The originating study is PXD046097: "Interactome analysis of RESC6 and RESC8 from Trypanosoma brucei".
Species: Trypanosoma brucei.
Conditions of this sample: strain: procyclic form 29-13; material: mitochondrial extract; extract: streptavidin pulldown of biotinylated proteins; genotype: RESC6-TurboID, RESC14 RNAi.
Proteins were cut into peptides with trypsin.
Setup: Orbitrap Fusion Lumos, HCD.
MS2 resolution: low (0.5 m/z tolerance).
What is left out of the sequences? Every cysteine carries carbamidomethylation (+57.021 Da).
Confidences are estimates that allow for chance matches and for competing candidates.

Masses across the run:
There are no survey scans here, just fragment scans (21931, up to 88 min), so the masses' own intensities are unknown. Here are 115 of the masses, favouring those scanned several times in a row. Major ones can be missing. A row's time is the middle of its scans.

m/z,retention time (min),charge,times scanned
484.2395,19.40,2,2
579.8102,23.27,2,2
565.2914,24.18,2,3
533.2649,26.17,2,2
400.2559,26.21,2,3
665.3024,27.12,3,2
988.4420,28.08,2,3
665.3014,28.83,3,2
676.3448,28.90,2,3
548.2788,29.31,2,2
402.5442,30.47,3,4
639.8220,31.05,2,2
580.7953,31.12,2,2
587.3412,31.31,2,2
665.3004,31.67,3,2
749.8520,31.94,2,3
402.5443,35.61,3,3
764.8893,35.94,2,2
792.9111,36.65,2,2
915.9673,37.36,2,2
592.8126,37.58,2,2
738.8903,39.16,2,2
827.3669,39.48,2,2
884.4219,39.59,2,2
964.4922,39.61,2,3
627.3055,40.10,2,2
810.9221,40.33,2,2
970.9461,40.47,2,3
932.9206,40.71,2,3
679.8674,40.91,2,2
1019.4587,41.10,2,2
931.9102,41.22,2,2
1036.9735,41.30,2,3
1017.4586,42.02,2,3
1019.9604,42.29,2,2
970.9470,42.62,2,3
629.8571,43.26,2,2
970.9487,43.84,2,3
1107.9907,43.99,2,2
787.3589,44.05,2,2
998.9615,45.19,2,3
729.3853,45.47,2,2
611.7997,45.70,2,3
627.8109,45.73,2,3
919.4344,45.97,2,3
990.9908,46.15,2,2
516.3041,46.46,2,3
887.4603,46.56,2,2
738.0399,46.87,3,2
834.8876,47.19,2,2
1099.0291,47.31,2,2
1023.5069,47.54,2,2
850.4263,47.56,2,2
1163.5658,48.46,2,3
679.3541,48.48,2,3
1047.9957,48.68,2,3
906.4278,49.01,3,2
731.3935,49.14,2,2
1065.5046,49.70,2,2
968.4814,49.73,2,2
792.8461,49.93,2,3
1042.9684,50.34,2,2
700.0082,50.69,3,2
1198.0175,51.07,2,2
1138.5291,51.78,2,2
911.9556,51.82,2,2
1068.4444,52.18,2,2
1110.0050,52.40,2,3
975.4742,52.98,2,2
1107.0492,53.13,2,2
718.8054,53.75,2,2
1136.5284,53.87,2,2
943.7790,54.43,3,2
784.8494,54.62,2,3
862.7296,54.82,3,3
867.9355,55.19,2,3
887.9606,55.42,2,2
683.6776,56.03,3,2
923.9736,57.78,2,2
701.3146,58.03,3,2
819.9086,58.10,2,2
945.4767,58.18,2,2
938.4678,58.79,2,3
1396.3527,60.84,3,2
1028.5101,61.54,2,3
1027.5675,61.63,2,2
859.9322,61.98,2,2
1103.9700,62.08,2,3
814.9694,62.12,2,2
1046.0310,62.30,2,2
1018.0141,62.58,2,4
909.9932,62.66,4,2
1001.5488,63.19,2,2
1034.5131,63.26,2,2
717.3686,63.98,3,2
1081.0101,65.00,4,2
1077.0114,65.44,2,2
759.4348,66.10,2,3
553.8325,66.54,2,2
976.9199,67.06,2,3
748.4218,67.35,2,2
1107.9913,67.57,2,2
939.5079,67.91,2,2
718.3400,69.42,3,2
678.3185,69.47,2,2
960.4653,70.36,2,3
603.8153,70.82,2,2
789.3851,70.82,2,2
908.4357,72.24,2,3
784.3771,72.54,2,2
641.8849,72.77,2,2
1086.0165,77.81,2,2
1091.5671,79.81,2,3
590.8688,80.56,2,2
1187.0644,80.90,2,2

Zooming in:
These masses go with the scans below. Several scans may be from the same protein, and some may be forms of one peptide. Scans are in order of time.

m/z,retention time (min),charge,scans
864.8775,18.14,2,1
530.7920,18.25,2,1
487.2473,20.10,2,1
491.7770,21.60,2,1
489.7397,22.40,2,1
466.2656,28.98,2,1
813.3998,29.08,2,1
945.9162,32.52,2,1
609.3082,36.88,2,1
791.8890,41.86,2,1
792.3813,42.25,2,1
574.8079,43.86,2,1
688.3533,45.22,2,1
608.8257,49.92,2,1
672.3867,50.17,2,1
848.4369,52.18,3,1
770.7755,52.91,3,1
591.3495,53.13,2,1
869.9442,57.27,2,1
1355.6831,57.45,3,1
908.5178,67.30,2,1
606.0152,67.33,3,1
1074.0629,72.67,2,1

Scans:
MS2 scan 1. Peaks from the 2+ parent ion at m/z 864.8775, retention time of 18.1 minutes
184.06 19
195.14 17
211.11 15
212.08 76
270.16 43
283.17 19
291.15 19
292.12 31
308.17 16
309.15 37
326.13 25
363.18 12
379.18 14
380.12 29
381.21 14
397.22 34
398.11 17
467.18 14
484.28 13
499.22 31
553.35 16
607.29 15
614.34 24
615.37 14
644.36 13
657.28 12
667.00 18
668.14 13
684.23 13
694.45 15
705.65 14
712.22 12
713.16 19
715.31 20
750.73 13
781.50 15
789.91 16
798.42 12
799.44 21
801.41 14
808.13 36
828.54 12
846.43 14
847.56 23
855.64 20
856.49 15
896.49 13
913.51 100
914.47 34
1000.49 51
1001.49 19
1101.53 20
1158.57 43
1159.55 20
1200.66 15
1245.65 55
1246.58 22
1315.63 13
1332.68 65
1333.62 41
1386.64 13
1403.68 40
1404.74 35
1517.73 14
Interpretation: NPNASSGTSPTTDTQHN
Match confidence: near certain
From: Uncharacterized protein (Tb10.61.0680, Q387U8)
What each peak is:
mz,ion
184.06,a2
195.14,b2-NH3
212.08,b2
270.16,y2
308.17,b3-H2O
309.15,b3-NH3
326.13,b3
379.18,b4-H2O
380.12,b4-NH3
397.22,b4
467.18,b5-NH3
484.28,b5
499.22,y4
553.35,b6-H2O
614.34,y5
667.00,y13²⁺
715.31,y6
798.42,b9-H2O or y7-H2O
808.13,y16²⁺
896.49,b10-NH3 or y8-NH3
913.51,y8
914.47,y8 iso1
1000.49,y9
1001.49,y9 iso1
1101.53,y10
1158.57,y11
1159.55,y11 iso1
1245.65,y12
1246.58,y12 iso1
1315.63,y13-NH3
1332.68,y13
1333.62,y13 iso1
1386.64,y14-NH3
1403.68,y14
1404.74,y14 iso1
1517.73,y15

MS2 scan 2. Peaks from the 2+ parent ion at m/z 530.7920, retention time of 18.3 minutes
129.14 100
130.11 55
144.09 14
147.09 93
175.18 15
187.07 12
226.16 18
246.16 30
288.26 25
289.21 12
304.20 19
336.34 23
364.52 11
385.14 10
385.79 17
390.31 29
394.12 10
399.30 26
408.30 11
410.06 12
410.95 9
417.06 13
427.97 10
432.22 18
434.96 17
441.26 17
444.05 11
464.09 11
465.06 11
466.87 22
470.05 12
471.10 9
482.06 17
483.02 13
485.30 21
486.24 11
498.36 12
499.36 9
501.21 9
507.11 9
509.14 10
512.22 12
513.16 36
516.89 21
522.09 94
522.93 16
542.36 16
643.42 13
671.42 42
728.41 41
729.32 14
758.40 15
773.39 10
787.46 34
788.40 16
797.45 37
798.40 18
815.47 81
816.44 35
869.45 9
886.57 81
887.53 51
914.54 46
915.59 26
Interpretation: RVTGAGEGSVK
Match confidence: near certain
From: Uncharacterized protein (Tb04.2L9.800, Q581S8)
What each peak is:
mz,ion
129.14,a1
147.09,y1
246.16,y2
390.31,y4
485.30,b5
522.09,prec-H2O²⁺
542.36,b6
643.42,a7
671.42,b7
728.41,b8
729.32,b8 iso1
797.45,b9-H2O
815.47,b9
816.44,b9 iso1
914.54,b10
915.59,b10 iso1

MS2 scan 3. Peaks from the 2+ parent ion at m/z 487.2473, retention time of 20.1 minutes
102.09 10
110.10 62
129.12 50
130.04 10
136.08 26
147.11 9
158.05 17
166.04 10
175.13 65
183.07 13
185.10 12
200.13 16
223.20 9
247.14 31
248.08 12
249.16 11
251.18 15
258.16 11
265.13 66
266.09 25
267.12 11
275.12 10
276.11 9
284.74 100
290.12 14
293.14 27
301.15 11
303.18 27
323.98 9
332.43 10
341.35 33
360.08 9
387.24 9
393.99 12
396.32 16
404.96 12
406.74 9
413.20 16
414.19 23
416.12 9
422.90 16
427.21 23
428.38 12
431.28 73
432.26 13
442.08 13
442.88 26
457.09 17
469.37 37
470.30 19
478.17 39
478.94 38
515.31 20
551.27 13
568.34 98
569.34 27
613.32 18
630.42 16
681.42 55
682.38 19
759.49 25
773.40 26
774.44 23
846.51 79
Interpretation: EYLHQQR
Match confidence: near certain
From: Uncharacterized protein (Tb05.27M3.150, Q57Z79)
What each peak is:
mz,ion
102.09,a1
110.10,immonium H
136.08,immonium Y
175.13,y1
265.13,a2
275.12,b2-H2O
284.74,y4²⁺
293.14,b2
303.18,y2
341.35,y5²⁺
422.90,y6²⁺
431.28,y3
432.26,y3 iso1
478.17,prec-H2O²⁺
551.27,y4-NH3
568.34,y4
569.34,y4 iso1
681.42,y5
682.38,y5 iso1

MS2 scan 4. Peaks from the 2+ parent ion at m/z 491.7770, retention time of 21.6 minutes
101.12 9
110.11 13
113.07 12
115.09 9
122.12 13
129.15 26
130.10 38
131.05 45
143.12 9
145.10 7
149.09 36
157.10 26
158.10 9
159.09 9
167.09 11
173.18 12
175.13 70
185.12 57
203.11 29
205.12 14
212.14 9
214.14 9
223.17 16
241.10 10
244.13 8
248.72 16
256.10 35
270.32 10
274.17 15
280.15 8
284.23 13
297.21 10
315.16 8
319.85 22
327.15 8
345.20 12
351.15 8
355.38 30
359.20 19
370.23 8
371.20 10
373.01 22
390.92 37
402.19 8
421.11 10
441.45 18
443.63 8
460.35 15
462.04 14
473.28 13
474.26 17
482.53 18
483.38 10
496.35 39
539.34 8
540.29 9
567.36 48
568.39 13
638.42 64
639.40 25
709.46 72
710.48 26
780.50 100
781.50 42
Interpretation: TTAAAAHALR
Match confidence: near certain
From: Uncharacterized protein (Tb10.61.0680, Q387U8)
What each peak is:
mz,ion
110.11,immonium H
157.10,y1-H2O
175.13,y1 or a2
185.12,b2-H2O
203.11,b2
256.10,b3-H2O
274.17,b3
284.23,y5²⁺
319.85,y6²⁺
327.15,b4-H2O
345.20,b4
355.38,y7²⁺
359.20,y3
390.92,y8²⁺
441.45,y9²⁺
496.35,y4
567.36,y5
568.39,y5 iso1
638.42,y6
639.40,y6 iso1
709.46,y7
710.48,y7 iso1
780.50,y8
781.50,y8 iso1

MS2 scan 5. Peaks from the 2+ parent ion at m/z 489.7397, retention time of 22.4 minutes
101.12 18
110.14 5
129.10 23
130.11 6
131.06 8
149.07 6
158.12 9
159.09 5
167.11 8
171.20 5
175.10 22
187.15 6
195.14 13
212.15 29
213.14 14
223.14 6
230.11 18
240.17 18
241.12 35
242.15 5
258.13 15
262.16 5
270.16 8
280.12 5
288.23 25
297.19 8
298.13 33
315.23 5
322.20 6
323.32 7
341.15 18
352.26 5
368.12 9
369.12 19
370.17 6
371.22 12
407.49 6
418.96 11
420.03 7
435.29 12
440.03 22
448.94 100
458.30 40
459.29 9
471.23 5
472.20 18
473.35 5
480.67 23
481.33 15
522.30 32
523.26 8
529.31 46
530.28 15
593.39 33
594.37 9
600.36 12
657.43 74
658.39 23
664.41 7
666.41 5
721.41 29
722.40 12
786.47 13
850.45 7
Interpretation: QEGAASLM[Oxidation]R
Match confidence: near certain
From: ADP/ATP translocase (Tb10.61.1810, Q388C4)
What each peak is:
mz,ion
101.12,a1
158.12,y1-NH3
175.10,y1
230.11,a2
240.17,b2-H2O
241.12,b2-NH3
258.13,b2
298.13,b3-NH3
315.23,b3
322.20,y2
352.26,y7-H2O²⁺
368.12,b4-H2O
369.12,b4-NH3
370.17,b4-NH3 iso1
435.29,y3
480.67,prec-H2O²⁺
522.30,y4
523.26,y4 iso1
593.39,y5
594.37,y5 iso1
657.43,b7
658.39,b7 iso1
664.41,y6
721.41,y7
722.40,y7 iso1
786.47,b8-H2O
850.45,y8

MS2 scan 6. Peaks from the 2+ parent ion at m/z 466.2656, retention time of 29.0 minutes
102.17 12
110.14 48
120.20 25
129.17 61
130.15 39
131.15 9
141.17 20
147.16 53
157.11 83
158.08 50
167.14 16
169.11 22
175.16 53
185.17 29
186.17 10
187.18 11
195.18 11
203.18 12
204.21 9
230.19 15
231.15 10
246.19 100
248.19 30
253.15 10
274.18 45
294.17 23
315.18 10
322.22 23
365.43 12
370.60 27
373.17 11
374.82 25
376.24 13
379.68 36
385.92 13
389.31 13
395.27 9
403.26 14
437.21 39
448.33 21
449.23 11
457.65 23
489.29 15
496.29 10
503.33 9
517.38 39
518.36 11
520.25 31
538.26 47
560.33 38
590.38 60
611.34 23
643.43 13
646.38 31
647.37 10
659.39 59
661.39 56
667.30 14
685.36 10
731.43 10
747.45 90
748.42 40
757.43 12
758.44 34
Interpretation: ALTEQTLR
Match confidence: likely
From: Uncharacterized protein (Tb10.61.0680, Q387U8), if the peptide is right
What each peak is:
mz,ion
157.11,a2 or y1-H2O
167.14,b2-H2O
175.16,y1
185.17,b2
389.31,y3
517.38,y4
518.36,y4 iso1
646.38,y5
647.37,y5 iso1
747.45,y6
748.42,y6 iso1
757.43,b7

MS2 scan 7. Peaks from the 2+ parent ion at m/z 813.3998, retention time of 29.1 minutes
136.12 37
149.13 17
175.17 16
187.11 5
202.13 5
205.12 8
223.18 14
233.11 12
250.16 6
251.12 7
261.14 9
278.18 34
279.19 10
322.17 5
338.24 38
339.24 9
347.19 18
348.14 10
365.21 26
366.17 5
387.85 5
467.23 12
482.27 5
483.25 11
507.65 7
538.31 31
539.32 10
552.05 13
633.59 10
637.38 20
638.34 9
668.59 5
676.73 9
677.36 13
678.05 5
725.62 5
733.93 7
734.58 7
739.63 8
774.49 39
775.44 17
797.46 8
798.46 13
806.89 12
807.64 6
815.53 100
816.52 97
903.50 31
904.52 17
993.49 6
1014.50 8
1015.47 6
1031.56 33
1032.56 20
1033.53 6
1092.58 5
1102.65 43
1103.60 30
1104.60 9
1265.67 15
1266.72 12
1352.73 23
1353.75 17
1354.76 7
Interpretation: unassigned

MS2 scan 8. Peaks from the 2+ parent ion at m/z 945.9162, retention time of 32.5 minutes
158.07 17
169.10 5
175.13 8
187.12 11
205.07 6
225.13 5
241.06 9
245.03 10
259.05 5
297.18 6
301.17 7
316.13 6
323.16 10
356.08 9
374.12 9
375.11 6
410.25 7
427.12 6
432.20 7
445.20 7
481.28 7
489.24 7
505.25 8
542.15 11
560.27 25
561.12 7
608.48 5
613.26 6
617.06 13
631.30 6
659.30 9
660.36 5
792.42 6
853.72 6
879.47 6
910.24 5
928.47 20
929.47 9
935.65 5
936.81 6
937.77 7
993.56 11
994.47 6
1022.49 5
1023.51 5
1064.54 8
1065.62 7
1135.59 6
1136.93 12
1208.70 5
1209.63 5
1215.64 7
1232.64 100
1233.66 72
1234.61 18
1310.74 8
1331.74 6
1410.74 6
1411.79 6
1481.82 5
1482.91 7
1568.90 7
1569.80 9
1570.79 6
Interpretation: ADEEDVPAANSSAEGCLR
Match confidence: near certain
From: SAM-dependent MTase RsmB/NOP-type domain-containing protein (Tb11.01.8230, Q381D3)
What each peak is:
mz,ion
158.07,y1-NH3
169.10,b2-H2O
175.13,y1
187.12,b2
316.13,b3
427.12,b4-H2O
445.20,b4
505.25,y4
542.15,b5-H2O
560.27,b5
561.12,b5 iso1
617.06,y12²⁺
631.30,a6
659.30,b6
792.42,y7
879.47,y8
993.56,y9
1064.54,y10
1065.62,y10 iso1
1135.59,y11
1215.64,y12-NH3
1232.64,y12
1233.66,y12 iso1
1331.74,y13

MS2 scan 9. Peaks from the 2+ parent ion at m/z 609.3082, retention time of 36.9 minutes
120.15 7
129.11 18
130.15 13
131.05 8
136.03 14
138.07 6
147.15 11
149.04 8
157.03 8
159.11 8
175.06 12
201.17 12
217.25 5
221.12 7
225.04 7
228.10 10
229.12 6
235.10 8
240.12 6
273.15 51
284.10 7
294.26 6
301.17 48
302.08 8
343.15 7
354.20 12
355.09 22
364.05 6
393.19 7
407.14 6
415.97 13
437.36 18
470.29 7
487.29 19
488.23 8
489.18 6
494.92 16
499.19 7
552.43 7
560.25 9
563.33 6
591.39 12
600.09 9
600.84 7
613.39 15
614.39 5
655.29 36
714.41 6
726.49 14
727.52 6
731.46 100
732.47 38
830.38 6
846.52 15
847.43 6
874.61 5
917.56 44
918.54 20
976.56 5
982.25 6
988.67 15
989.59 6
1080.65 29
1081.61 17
Interpretation: HYADPAAVAFR
Match confidence: near certain
From: Uncharacterized protein (Tb04.2L9.800, Q581S8)
What each peak is:
mz,ion
120.15,immonium F
136.03,immonium Y
175.06,y1
273.15,a2
301.17,b2
354.20,b3-H2O
393.19,y3
487.29,b4
488.23,b4 iso1
563.33,y5
655.29,b6
714.41,y7-NH3
726.49,b7
727.52,b7 iso1
731.46,y7
732.47,y7 iso1
846.52,y8
847.43,y8 iso1
917.56,y9
918.54,y9 iso1
1080.65,y10
1081.61,y10 iso1

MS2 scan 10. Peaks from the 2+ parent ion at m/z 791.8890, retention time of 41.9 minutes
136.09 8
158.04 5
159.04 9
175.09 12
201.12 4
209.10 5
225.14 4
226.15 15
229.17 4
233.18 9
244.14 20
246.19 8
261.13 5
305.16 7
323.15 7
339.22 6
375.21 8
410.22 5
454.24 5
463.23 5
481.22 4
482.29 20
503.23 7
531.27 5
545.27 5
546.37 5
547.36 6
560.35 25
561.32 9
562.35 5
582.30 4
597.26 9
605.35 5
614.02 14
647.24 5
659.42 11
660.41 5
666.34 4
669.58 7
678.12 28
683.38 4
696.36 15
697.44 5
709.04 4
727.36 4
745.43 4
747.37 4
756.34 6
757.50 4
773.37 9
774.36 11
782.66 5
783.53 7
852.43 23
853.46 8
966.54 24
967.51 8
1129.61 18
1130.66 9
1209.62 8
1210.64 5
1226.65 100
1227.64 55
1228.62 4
Interpretation: LDKPYNGVVDCFR
Match confidence: near certain
From: ADP/ATP translocase (Tb10.61.1810, Q388C4)
What each peak is:
mz,ion
136.09,immonium Y
175.09,y1
201.12,a2
229.17,b2
305.16,y2-NH3
339.22,b3-H2O
454.24,b4
482.29,y3
597.26,y4
614.02,y10²⁺
678.12,y11²⁺
696.36,y5
697.44,y5 iso1
852.43,y7
853.46,y7 iso1
966.54,y8
967.51,y8 iso1
1129.61,y9
1130.66,y9 iso1
1209.62,y10-NH3
1210.64,y10-NH3 iso1
1226.65,y10
1227.64,y10 iso1

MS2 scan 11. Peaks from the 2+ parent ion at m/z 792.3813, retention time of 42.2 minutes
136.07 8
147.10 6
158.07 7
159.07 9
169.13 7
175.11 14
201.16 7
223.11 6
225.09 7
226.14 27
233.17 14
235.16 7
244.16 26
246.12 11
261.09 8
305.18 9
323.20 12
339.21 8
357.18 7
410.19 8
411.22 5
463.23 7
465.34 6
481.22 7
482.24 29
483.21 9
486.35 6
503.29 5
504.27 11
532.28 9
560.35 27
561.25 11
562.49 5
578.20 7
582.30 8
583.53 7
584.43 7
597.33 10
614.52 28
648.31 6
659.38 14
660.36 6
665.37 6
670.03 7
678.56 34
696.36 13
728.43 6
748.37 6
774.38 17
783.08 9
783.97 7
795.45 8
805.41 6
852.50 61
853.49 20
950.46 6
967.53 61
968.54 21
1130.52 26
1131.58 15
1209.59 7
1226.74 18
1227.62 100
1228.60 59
Relative to scan 10, the neutral mass is about 0.98 Da heavier. Recurring here: that scan's y1, y3, y4, y5, y7 and y11²⁺.
Interpretation: LDKPYN[Deamidated]GVVDCFR
Match confidence: very likely
From: ADP/ATP translocase (Tb10.61.1810, Q388C4)
What each peak is:
mz,ion
136.07,immonium Y
158.07,y1-NH3
175.11,y1
201.16,a2
305.18,y2-NH3
339.21,b3-H2O
357.18,b3
465.34,y3-NH3
482.24,y3
483.21,y3 iso1
597.33,y4
614.52,y10²⁺
678.56,y11²⁺
696.36,y5
795.45,y6
852.50,y7
853.49,y7 iso1
950.46,y8-NH3
967.53,y8
968.54,y8 iso1
1130.52,y9
1131.58,y9 iso1
1209.59,y10-H2O
1227.62,y10
1228.60,y10 iso1

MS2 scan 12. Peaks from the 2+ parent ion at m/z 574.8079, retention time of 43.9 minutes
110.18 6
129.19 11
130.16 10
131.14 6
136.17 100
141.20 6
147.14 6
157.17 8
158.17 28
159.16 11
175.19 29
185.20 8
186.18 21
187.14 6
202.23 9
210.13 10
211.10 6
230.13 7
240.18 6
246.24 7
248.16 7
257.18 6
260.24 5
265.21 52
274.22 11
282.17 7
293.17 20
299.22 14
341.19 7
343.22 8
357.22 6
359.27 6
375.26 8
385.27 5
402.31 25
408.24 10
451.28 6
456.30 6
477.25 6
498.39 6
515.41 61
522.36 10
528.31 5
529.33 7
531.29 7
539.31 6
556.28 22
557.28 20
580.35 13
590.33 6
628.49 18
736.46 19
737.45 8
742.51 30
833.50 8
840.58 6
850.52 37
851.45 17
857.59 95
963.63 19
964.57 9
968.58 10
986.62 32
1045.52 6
Interpretation: NALNGVELYR
Match confidence: near certain
From: Uncharacterized protein (Tb04.2L9.800, Q581S8)
What each peak is:
mz,ion
136.17,immonium Y
157.17,y1-H2O
158.17,a2 or y1-NH3
175.19,y1
186.18,b2
282.17,b3-NH3
299.22,b3
385.27,a4
451.28,y3
580.35,y4
736.46,y6
737.45,y6 iso1
833.50,y7-NH3
850.52,y7
851.45,y7 iso1
963.63,y8
964.57,y8 iso1

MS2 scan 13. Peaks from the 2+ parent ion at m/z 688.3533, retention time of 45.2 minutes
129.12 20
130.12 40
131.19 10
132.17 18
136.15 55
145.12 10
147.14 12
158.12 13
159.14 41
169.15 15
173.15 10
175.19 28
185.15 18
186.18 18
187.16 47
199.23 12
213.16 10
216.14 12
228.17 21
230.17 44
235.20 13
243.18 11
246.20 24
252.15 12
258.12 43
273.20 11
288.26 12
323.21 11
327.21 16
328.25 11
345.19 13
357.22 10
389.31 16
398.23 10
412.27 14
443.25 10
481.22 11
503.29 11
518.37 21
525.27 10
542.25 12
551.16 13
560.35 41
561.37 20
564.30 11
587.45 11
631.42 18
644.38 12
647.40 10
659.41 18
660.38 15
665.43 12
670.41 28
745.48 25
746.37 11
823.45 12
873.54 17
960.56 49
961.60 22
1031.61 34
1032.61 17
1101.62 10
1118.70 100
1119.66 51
Interpretation: AWSASQNLETLR
Match confidence: near certain
From: Uncharacterized protein (Tb04.2L9.800, Q581S8)
What each peak is:
mz,ion
158.12,y1-NH3
159.14,immonium W
175.19,y1
230.17,a2
258.12,b2
288.26,y2
327.21,b3-H2O
345.19,b3
389.31,y3
398.23,b4-H2O
503.29,b5
518.37,y4
631.42,y5
745.48,y6
746.37,y6 iso1
873.54,y7
960.56,y8
961.60,y8 iso1
1031.61,y9
1032.61,y9 iso1
1101.62,y10-NH3
1118.70,y10
1119.66,y10 iso1

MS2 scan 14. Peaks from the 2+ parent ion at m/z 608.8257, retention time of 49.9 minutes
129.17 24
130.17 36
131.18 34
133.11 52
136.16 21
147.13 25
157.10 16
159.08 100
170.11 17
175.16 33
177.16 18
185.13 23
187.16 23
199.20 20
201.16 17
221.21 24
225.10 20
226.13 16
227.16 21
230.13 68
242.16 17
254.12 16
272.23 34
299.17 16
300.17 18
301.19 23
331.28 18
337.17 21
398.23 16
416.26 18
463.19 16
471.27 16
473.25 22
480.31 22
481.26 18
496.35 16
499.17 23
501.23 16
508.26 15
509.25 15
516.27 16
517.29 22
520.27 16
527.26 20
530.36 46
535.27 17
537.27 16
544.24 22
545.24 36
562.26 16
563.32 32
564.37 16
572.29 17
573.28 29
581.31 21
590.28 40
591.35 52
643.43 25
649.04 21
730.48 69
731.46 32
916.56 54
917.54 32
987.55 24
Interpretation: SAAAWSLGQIGR
Match confidence: near certain
From: Sperm-associated antigen 6 (TB927.1.2670, Q4GYV5)
What each peak is:
mz,ion
157.10,y1-H2O
175.16,y1
230.13,b3
301.19,b4
473.25,y4
530.36,y5
643.43,y6
730.48,y7
731.46,y7 iso1
916.56,y8
917.54,y8 iso1
987.55,y9

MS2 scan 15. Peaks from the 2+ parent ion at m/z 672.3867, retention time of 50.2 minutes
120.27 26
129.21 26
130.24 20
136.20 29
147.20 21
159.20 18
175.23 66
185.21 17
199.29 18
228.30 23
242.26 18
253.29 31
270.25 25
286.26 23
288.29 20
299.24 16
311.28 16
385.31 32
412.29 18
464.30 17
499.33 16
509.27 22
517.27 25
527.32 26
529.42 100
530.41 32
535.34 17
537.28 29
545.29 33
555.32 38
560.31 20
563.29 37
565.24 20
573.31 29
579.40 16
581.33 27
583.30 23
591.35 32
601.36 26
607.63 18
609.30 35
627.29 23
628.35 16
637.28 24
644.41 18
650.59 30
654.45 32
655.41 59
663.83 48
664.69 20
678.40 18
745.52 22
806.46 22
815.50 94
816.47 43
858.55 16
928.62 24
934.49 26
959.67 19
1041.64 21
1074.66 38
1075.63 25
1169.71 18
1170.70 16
Interpretation: LRDTLTDLLQR
Match confidence: near certain
From: Uncharacterized protein (Tb10.61.0680, Q387U8)
What each peak is:
mz,ion
175.23,y1
242.26,a2
253.29,b2-NH3
270.25,b2
286.26,y2-NH3
385.31,b3
529.42,y4
530.41,y4 iso1
581.33,b5-H2O
644.41,y5
663.83,prec-H2O²⁺
745.52,y6
815.50,b7
816.47,b7 iso1
858.55,y7
928.62,b8
959.67,y8
1041.64,b9
1074.66,y9
1075.63,y9 iso1
1169.71,b10
1170.70,b10 iso1

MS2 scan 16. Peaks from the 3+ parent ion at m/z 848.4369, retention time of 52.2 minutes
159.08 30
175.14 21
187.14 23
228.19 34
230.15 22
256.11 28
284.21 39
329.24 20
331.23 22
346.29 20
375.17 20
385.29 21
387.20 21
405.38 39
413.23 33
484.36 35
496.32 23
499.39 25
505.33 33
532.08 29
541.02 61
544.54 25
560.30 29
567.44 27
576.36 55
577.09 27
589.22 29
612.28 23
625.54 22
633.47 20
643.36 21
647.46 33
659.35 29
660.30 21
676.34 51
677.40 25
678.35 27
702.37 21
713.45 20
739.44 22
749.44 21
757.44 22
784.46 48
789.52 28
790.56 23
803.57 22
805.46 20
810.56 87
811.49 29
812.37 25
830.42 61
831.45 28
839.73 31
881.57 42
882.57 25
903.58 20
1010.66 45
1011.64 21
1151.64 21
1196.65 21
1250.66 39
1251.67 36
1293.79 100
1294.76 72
Interpretation: HTIFPHM[Oxidation]EAAVPWEAPTLVQPR
Match confidence: very likely
From: Uncharacterized protein (Tb04.2L9.800, Q581S8)
What each peak is:
mz,ion
159.08,immonium W
175.14,y1
499.39,y4
505.33,b8²⁺
541.02,b9²⁺
576.36,b10²⁺
647.46,y11²⁺
713.45,y6
810.56,y7
811.49,y7 iso1
881.57,y8
882.57,y8 iso1
1010.66,y9
1011.64,y9 iso1
1151.64,b10
1196.65,y10
1250.66,b11
1251.67,b11 iso1
1293.79,y11
1294.76,y11 iso1

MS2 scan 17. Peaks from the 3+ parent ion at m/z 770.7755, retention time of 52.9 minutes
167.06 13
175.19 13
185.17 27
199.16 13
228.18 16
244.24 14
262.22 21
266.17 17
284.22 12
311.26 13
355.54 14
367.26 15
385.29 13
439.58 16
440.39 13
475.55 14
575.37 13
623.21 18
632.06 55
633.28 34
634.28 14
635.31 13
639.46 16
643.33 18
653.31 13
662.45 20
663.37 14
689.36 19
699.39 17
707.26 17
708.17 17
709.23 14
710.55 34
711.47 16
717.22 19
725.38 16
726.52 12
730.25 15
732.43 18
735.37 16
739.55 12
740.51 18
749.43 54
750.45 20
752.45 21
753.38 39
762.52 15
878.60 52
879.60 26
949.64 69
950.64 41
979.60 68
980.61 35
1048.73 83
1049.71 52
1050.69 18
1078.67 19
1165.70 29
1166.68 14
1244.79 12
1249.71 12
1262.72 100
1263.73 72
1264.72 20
Interpretation: KGVLLQAPAAVPSVTESSSLISR
Match confidence: near certain
From: Uncharacterized protein (Tb10.61.0680, Q387U8)
What each peak is:
mz,ion
175.19,y1
244.24,y2-H2O
262.22,y2
475.55,b10²⁺
575.37,y5
632.06,y12²⁺
639.46,b6
662.45,y6
710.55,b7
711.47,b7 iso1
717.22,b15²⁺ or y14²⁺
732.43,y7-NH3
749.43,y7
750.45,y7 iso1
752.45,y15²⁺
878.60,b9 or y8
949.64,b10
950.64,b10 iso1
979.60,y9
980.61,y9 iso1
1048.73,b11
1049.71,b11 iso1
1078.67,y10
1165.70,y11
1166.68,y11 iso1
1262.72,y12
1263.73,y12 iso1

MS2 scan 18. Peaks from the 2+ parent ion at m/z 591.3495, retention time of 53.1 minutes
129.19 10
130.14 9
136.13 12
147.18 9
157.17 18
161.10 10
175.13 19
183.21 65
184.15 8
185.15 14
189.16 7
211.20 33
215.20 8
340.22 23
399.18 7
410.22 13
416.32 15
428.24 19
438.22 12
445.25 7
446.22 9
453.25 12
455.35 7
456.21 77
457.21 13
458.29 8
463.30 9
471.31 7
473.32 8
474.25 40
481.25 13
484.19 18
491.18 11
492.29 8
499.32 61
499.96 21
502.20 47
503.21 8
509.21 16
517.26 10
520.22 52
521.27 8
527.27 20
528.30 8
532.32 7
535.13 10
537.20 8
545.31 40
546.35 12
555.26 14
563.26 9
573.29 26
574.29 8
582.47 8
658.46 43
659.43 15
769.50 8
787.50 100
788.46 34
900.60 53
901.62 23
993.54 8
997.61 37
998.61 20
Interpretation: LAPLELEQLR
Match confidence: near certain
From: Uncharacterized protein (Tb04.2L9.800, Q581S8)
What each peak is:
mz,ion
157.17,a2 or y1-H2O
175.13,y1
185.15,b2
416.32,y3
499.32,y8²⁺
535.13,y9²⁺
545.31,y4
546.35,y4 iso1
582.47,prec-H2O²⁺
658.46,y5
659.43,y5 iso1
769.50,y6-H2O
787.50,y6
788.46,y6 iso1
900.60,y7
901.62,y7 iso1
997.61,y8
998.61,y8 iso1

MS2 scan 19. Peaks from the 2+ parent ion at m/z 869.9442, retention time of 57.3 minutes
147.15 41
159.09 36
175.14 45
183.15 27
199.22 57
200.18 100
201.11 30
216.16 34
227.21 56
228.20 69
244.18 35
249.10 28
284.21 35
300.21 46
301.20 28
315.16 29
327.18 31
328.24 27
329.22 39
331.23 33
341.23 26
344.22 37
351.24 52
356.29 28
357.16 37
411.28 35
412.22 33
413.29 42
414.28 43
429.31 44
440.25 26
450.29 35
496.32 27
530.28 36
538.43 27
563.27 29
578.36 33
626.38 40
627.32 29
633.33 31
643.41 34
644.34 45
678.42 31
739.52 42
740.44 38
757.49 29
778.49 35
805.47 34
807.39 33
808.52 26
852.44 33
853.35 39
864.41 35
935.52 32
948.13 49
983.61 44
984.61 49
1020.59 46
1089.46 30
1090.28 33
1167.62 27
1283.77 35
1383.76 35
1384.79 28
Interpretation: NLQDTFNQSLQVGFK
Match confidence: near certain
From: Uncharacterized protein (Tb10.61.0680, Q387U8)
What each peak is:
mz,ion
147.15,y1
200.18,a2
228.20,b2
351.24,y3
356.29,b3
450.29,y4
578.36,y5
778.49,y7
1020.59,y9
1167.62,y10
1383.76,y12
1384.79,y12 iso1

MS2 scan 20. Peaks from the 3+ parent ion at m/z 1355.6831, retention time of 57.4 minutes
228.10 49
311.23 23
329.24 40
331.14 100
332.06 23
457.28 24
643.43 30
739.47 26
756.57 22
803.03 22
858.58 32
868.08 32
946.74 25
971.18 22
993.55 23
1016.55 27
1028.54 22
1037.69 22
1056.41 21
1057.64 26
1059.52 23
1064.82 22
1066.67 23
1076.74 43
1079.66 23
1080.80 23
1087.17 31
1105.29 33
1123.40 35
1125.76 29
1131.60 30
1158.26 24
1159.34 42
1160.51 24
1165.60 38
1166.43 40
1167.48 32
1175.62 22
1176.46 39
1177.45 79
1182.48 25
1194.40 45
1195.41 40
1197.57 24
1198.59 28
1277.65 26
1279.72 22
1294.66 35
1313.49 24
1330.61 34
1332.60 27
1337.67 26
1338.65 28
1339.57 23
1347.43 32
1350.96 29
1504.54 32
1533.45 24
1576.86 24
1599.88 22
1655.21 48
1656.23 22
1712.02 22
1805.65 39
Interpretation: no reliable match

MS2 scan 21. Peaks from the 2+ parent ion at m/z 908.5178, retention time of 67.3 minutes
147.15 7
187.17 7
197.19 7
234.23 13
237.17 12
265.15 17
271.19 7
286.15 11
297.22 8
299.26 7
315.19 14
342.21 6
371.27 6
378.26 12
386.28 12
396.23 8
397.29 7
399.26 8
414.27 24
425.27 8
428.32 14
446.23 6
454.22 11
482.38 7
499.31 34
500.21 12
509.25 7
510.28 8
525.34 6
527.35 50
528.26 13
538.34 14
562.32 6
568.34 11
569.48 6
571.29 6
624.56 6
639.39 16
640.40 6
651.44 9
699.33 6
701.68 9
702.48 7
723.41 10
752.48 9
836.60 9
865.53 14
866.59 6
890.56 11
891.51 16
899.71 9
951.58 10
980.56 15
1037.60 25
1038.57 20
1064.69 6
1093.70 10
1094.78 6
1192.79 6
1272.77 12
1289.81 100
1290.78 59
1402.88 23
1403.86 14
Interpretation: KGEVLPVIDLLANGYSK
Match confidence: near certain
From: Large ribosomal subunit protein uL15 (RPL27A, O15883)
What each peak is:
mz,ion
147.15,y1
234.23,y2
297.22,b3-H2O
315.19,b3
386.28,a4
396.23,b4-H2O
414.27,b4
454.22,y4
499.31,a5
509.25,b5-H2O
510.28,b5-NH3
527.35,b5
528.26,b5 iso1
538.34,y10-H2O²⁺
568.34,y5
624.56,b6
639.39,y6
640.40,y6 iso1
723.41,b7
752.48,y7
836.60,b8
865.53,y8
866.59,y8 iso1
899.71,prec-H2O²⁺
951.58,b9
980.56,y9
1064.69,b10
1093.70,y10
1094.78,y10 iso1
1192.79,y11
1272.77,y12-NH3
1289.81,y12
1290.78,y12 iso1
1402.88,y13
1403.86,y13 iso1

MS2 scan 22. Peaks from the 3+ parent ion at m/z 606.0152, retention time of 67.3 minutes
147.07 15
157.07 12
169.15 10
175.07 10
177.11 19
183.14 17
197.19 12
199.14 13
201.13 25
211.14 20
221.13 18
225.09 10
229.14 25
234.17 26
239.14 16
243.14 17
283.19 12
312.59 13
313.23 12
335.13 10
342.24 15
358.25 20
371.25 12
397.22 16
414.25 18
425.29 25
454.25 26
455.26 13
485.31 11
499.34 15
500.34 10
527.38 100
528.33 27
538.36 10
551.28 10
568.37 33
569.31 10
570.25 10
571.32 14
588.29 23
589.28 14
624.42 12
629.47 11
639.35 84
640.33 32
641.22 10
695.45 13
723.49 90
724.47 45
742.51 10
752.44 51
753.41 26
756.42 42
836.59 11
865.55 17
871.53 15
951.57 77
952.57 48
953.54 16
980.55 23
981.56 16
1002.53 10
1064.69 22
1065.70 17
The same neutral mass as scan 21, in a different charge state and at about the same time. Recurring here: that scan's y1, y2, y4, y5, y6, y7, y8 and y9.
Interpretation: KGEVLPVIDLLANGYSK
Match confidence: near certain
From: Large ribosomal subunit protein uL15 (RPL27A, O15883)
What each peak is:
mz,ion
147.07,y1
169.15,b2-NH3
234.17,y2
397.22,y3
414.25,b4
454.25,y4
499.34,a5
527.38,b5
528.33,b5 iso1
551.28,y5-NH3
568.37,y5
569.31,y5 iso1
624.42,b6
639.35,y6
640.33,y6 iso1
695.45,a7
723.49,b7
724.47,b7 iso1
752.44,y7
753.41,y7 iso1
836.59,b8
865.55,y8
951.57,b9
952.57,b9 iso1
980.55,y9
981.56,y9 iso1
1064.69,b10
1065.70,b10 iso1

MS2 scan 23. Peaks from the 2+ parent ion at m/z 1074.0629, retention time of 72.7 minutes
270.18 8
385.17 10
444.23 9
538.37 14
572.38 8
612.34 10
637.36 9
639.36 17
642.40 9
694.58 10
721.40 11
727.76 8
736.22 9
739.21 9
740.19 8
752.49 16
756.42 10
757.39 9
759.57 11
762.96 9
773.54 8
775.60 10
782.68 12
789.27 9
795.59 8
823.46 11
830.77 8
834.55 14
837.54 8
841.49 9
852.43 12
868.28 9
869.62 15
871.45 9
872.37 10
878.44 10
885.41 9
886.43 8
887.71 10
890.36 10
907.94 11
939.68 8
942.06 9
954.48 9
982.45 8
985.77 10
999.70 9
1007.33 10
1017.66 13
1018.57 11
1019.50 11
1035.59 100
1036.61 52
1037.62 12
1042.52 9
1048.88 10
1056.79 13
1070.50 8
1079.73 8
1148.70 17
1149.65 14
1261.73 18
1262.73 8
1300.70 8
Interpretation: LSNEQSNLLIPWLTNYNK
Match confidence: near certain
From: Uncharacterized protein (Tb06.26G9.580, Q587C2)
What each peak is:
mz,ion
444.23,b4
538.37,y4
572.38,b5
639.36,y5
642.40,b6-NH3
752.49,y6
756.42,b7-NH3
773.54,b7
999.70,b9
1017.66,y17²⁺ or y8-H2O
1035.59,y8
1036.61,y8 iso1
1148.70,y9
1149.65,y9 iso1
1261.73,y10
1262.73,y10 iso1

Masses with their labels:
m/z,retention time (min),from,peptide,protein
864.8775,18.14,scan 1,NPNASSGTSPTTDTQHN,Uncharacterized protein (Q387U8)
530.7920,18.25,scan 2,RVTGAGEGSVK,Tb04.2L9.800
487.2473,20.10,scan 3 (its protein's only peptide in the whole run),EYLHQQR,Tb05.27M3.150 (rests on one peptide)
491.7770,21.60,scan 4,TTAAAAHALR,Uncharacterized protein (Q387U8)
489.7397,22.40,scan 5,QEGAASLM[Oxidation]R,ADP/ATP translocase (Q388C4)
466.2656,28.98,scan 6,ALTEQTLR (uncertain),"Uncharacterized protein (Q387U8), if the peptide is right"
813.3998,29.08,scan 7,unlabelled,-
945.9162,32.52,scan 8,ADEEDVPAANSSAEGCLR,SAM-dependent MTase RsmB/NOP-type domain-containing protein (Q381D3)
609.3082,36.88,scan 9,HYADPAAVAFR,Tb04.2L9.800
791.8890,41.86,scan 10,LDKPYNGVVDCFR,ADP/ATP translocase (Q388C4)
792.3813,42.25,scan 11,LDKPYN[Deamidated]GVVDCFR,ADP/ATP translocase (Q388C4)
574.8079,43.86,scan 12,NALNGVELYR,Tb04.2L9.800
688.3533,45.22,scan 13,AWSASQNLETLR,Tb04.2L9.800
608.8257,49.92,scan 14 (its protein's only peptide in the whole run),SAAAWSLGQIGR,Sperm-associated antigen 6 (Q4GYV5) (rests on one peptide)
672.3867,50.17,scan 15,LRDTLTDLLQR,Uncharacterized protein (Q387U8)
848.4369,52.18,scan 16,HTIFPHM[Oxidation]EAAVPWEAPTLVQPR,Tb04.2L9.800
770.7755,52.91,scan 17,KGVLLQAPAAVPSVTESSSLISR,Uncharacterized protein (Q387U8)
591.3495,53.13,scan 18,LAPLELEQLR,Tb04.2L9.800
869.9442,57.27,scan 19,NLQDTFNQSLQVGFK,Uncharacterized protein (Q387U8)
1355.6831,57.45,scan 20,unlabelled,-
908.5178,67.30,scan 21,KGEVLPVIDLLANGYSK,RPL27A
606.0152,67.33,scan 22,KGEVLPVIDLLANGYSK,RPL27A
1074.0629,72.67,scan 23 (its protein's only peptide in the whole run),LSNEQSNLLIPWLTNYNK,Tb06.26G9.580 (rests on one peptide)

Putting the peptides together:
- Scans 1, 4, 15, 17 and 19: 5 peptides of Uncharacterized protein (Tb10.61.0680, Q387U8). These scans cover residues 137-146, 196-218, 647-661 and 752-779 of its 779 residues. Scan 6 may belong here too.
- Scans 2, 9, 12, 13, 16 and 18: 6 peptides of Uncharacterized protein (Tb04.2L9.800, Q581S8). These scans cover residues 17-28, 243-264, 323-333, 438-447, 757-767 and 895-904 of its 970 residues.
- Scans 5, 10 and 11: 2 peptides of ADP/ATP translocase (Tb10.61.1810, Q388C4). These scans cover residues 54-66 and 266-274 of its 307 residues.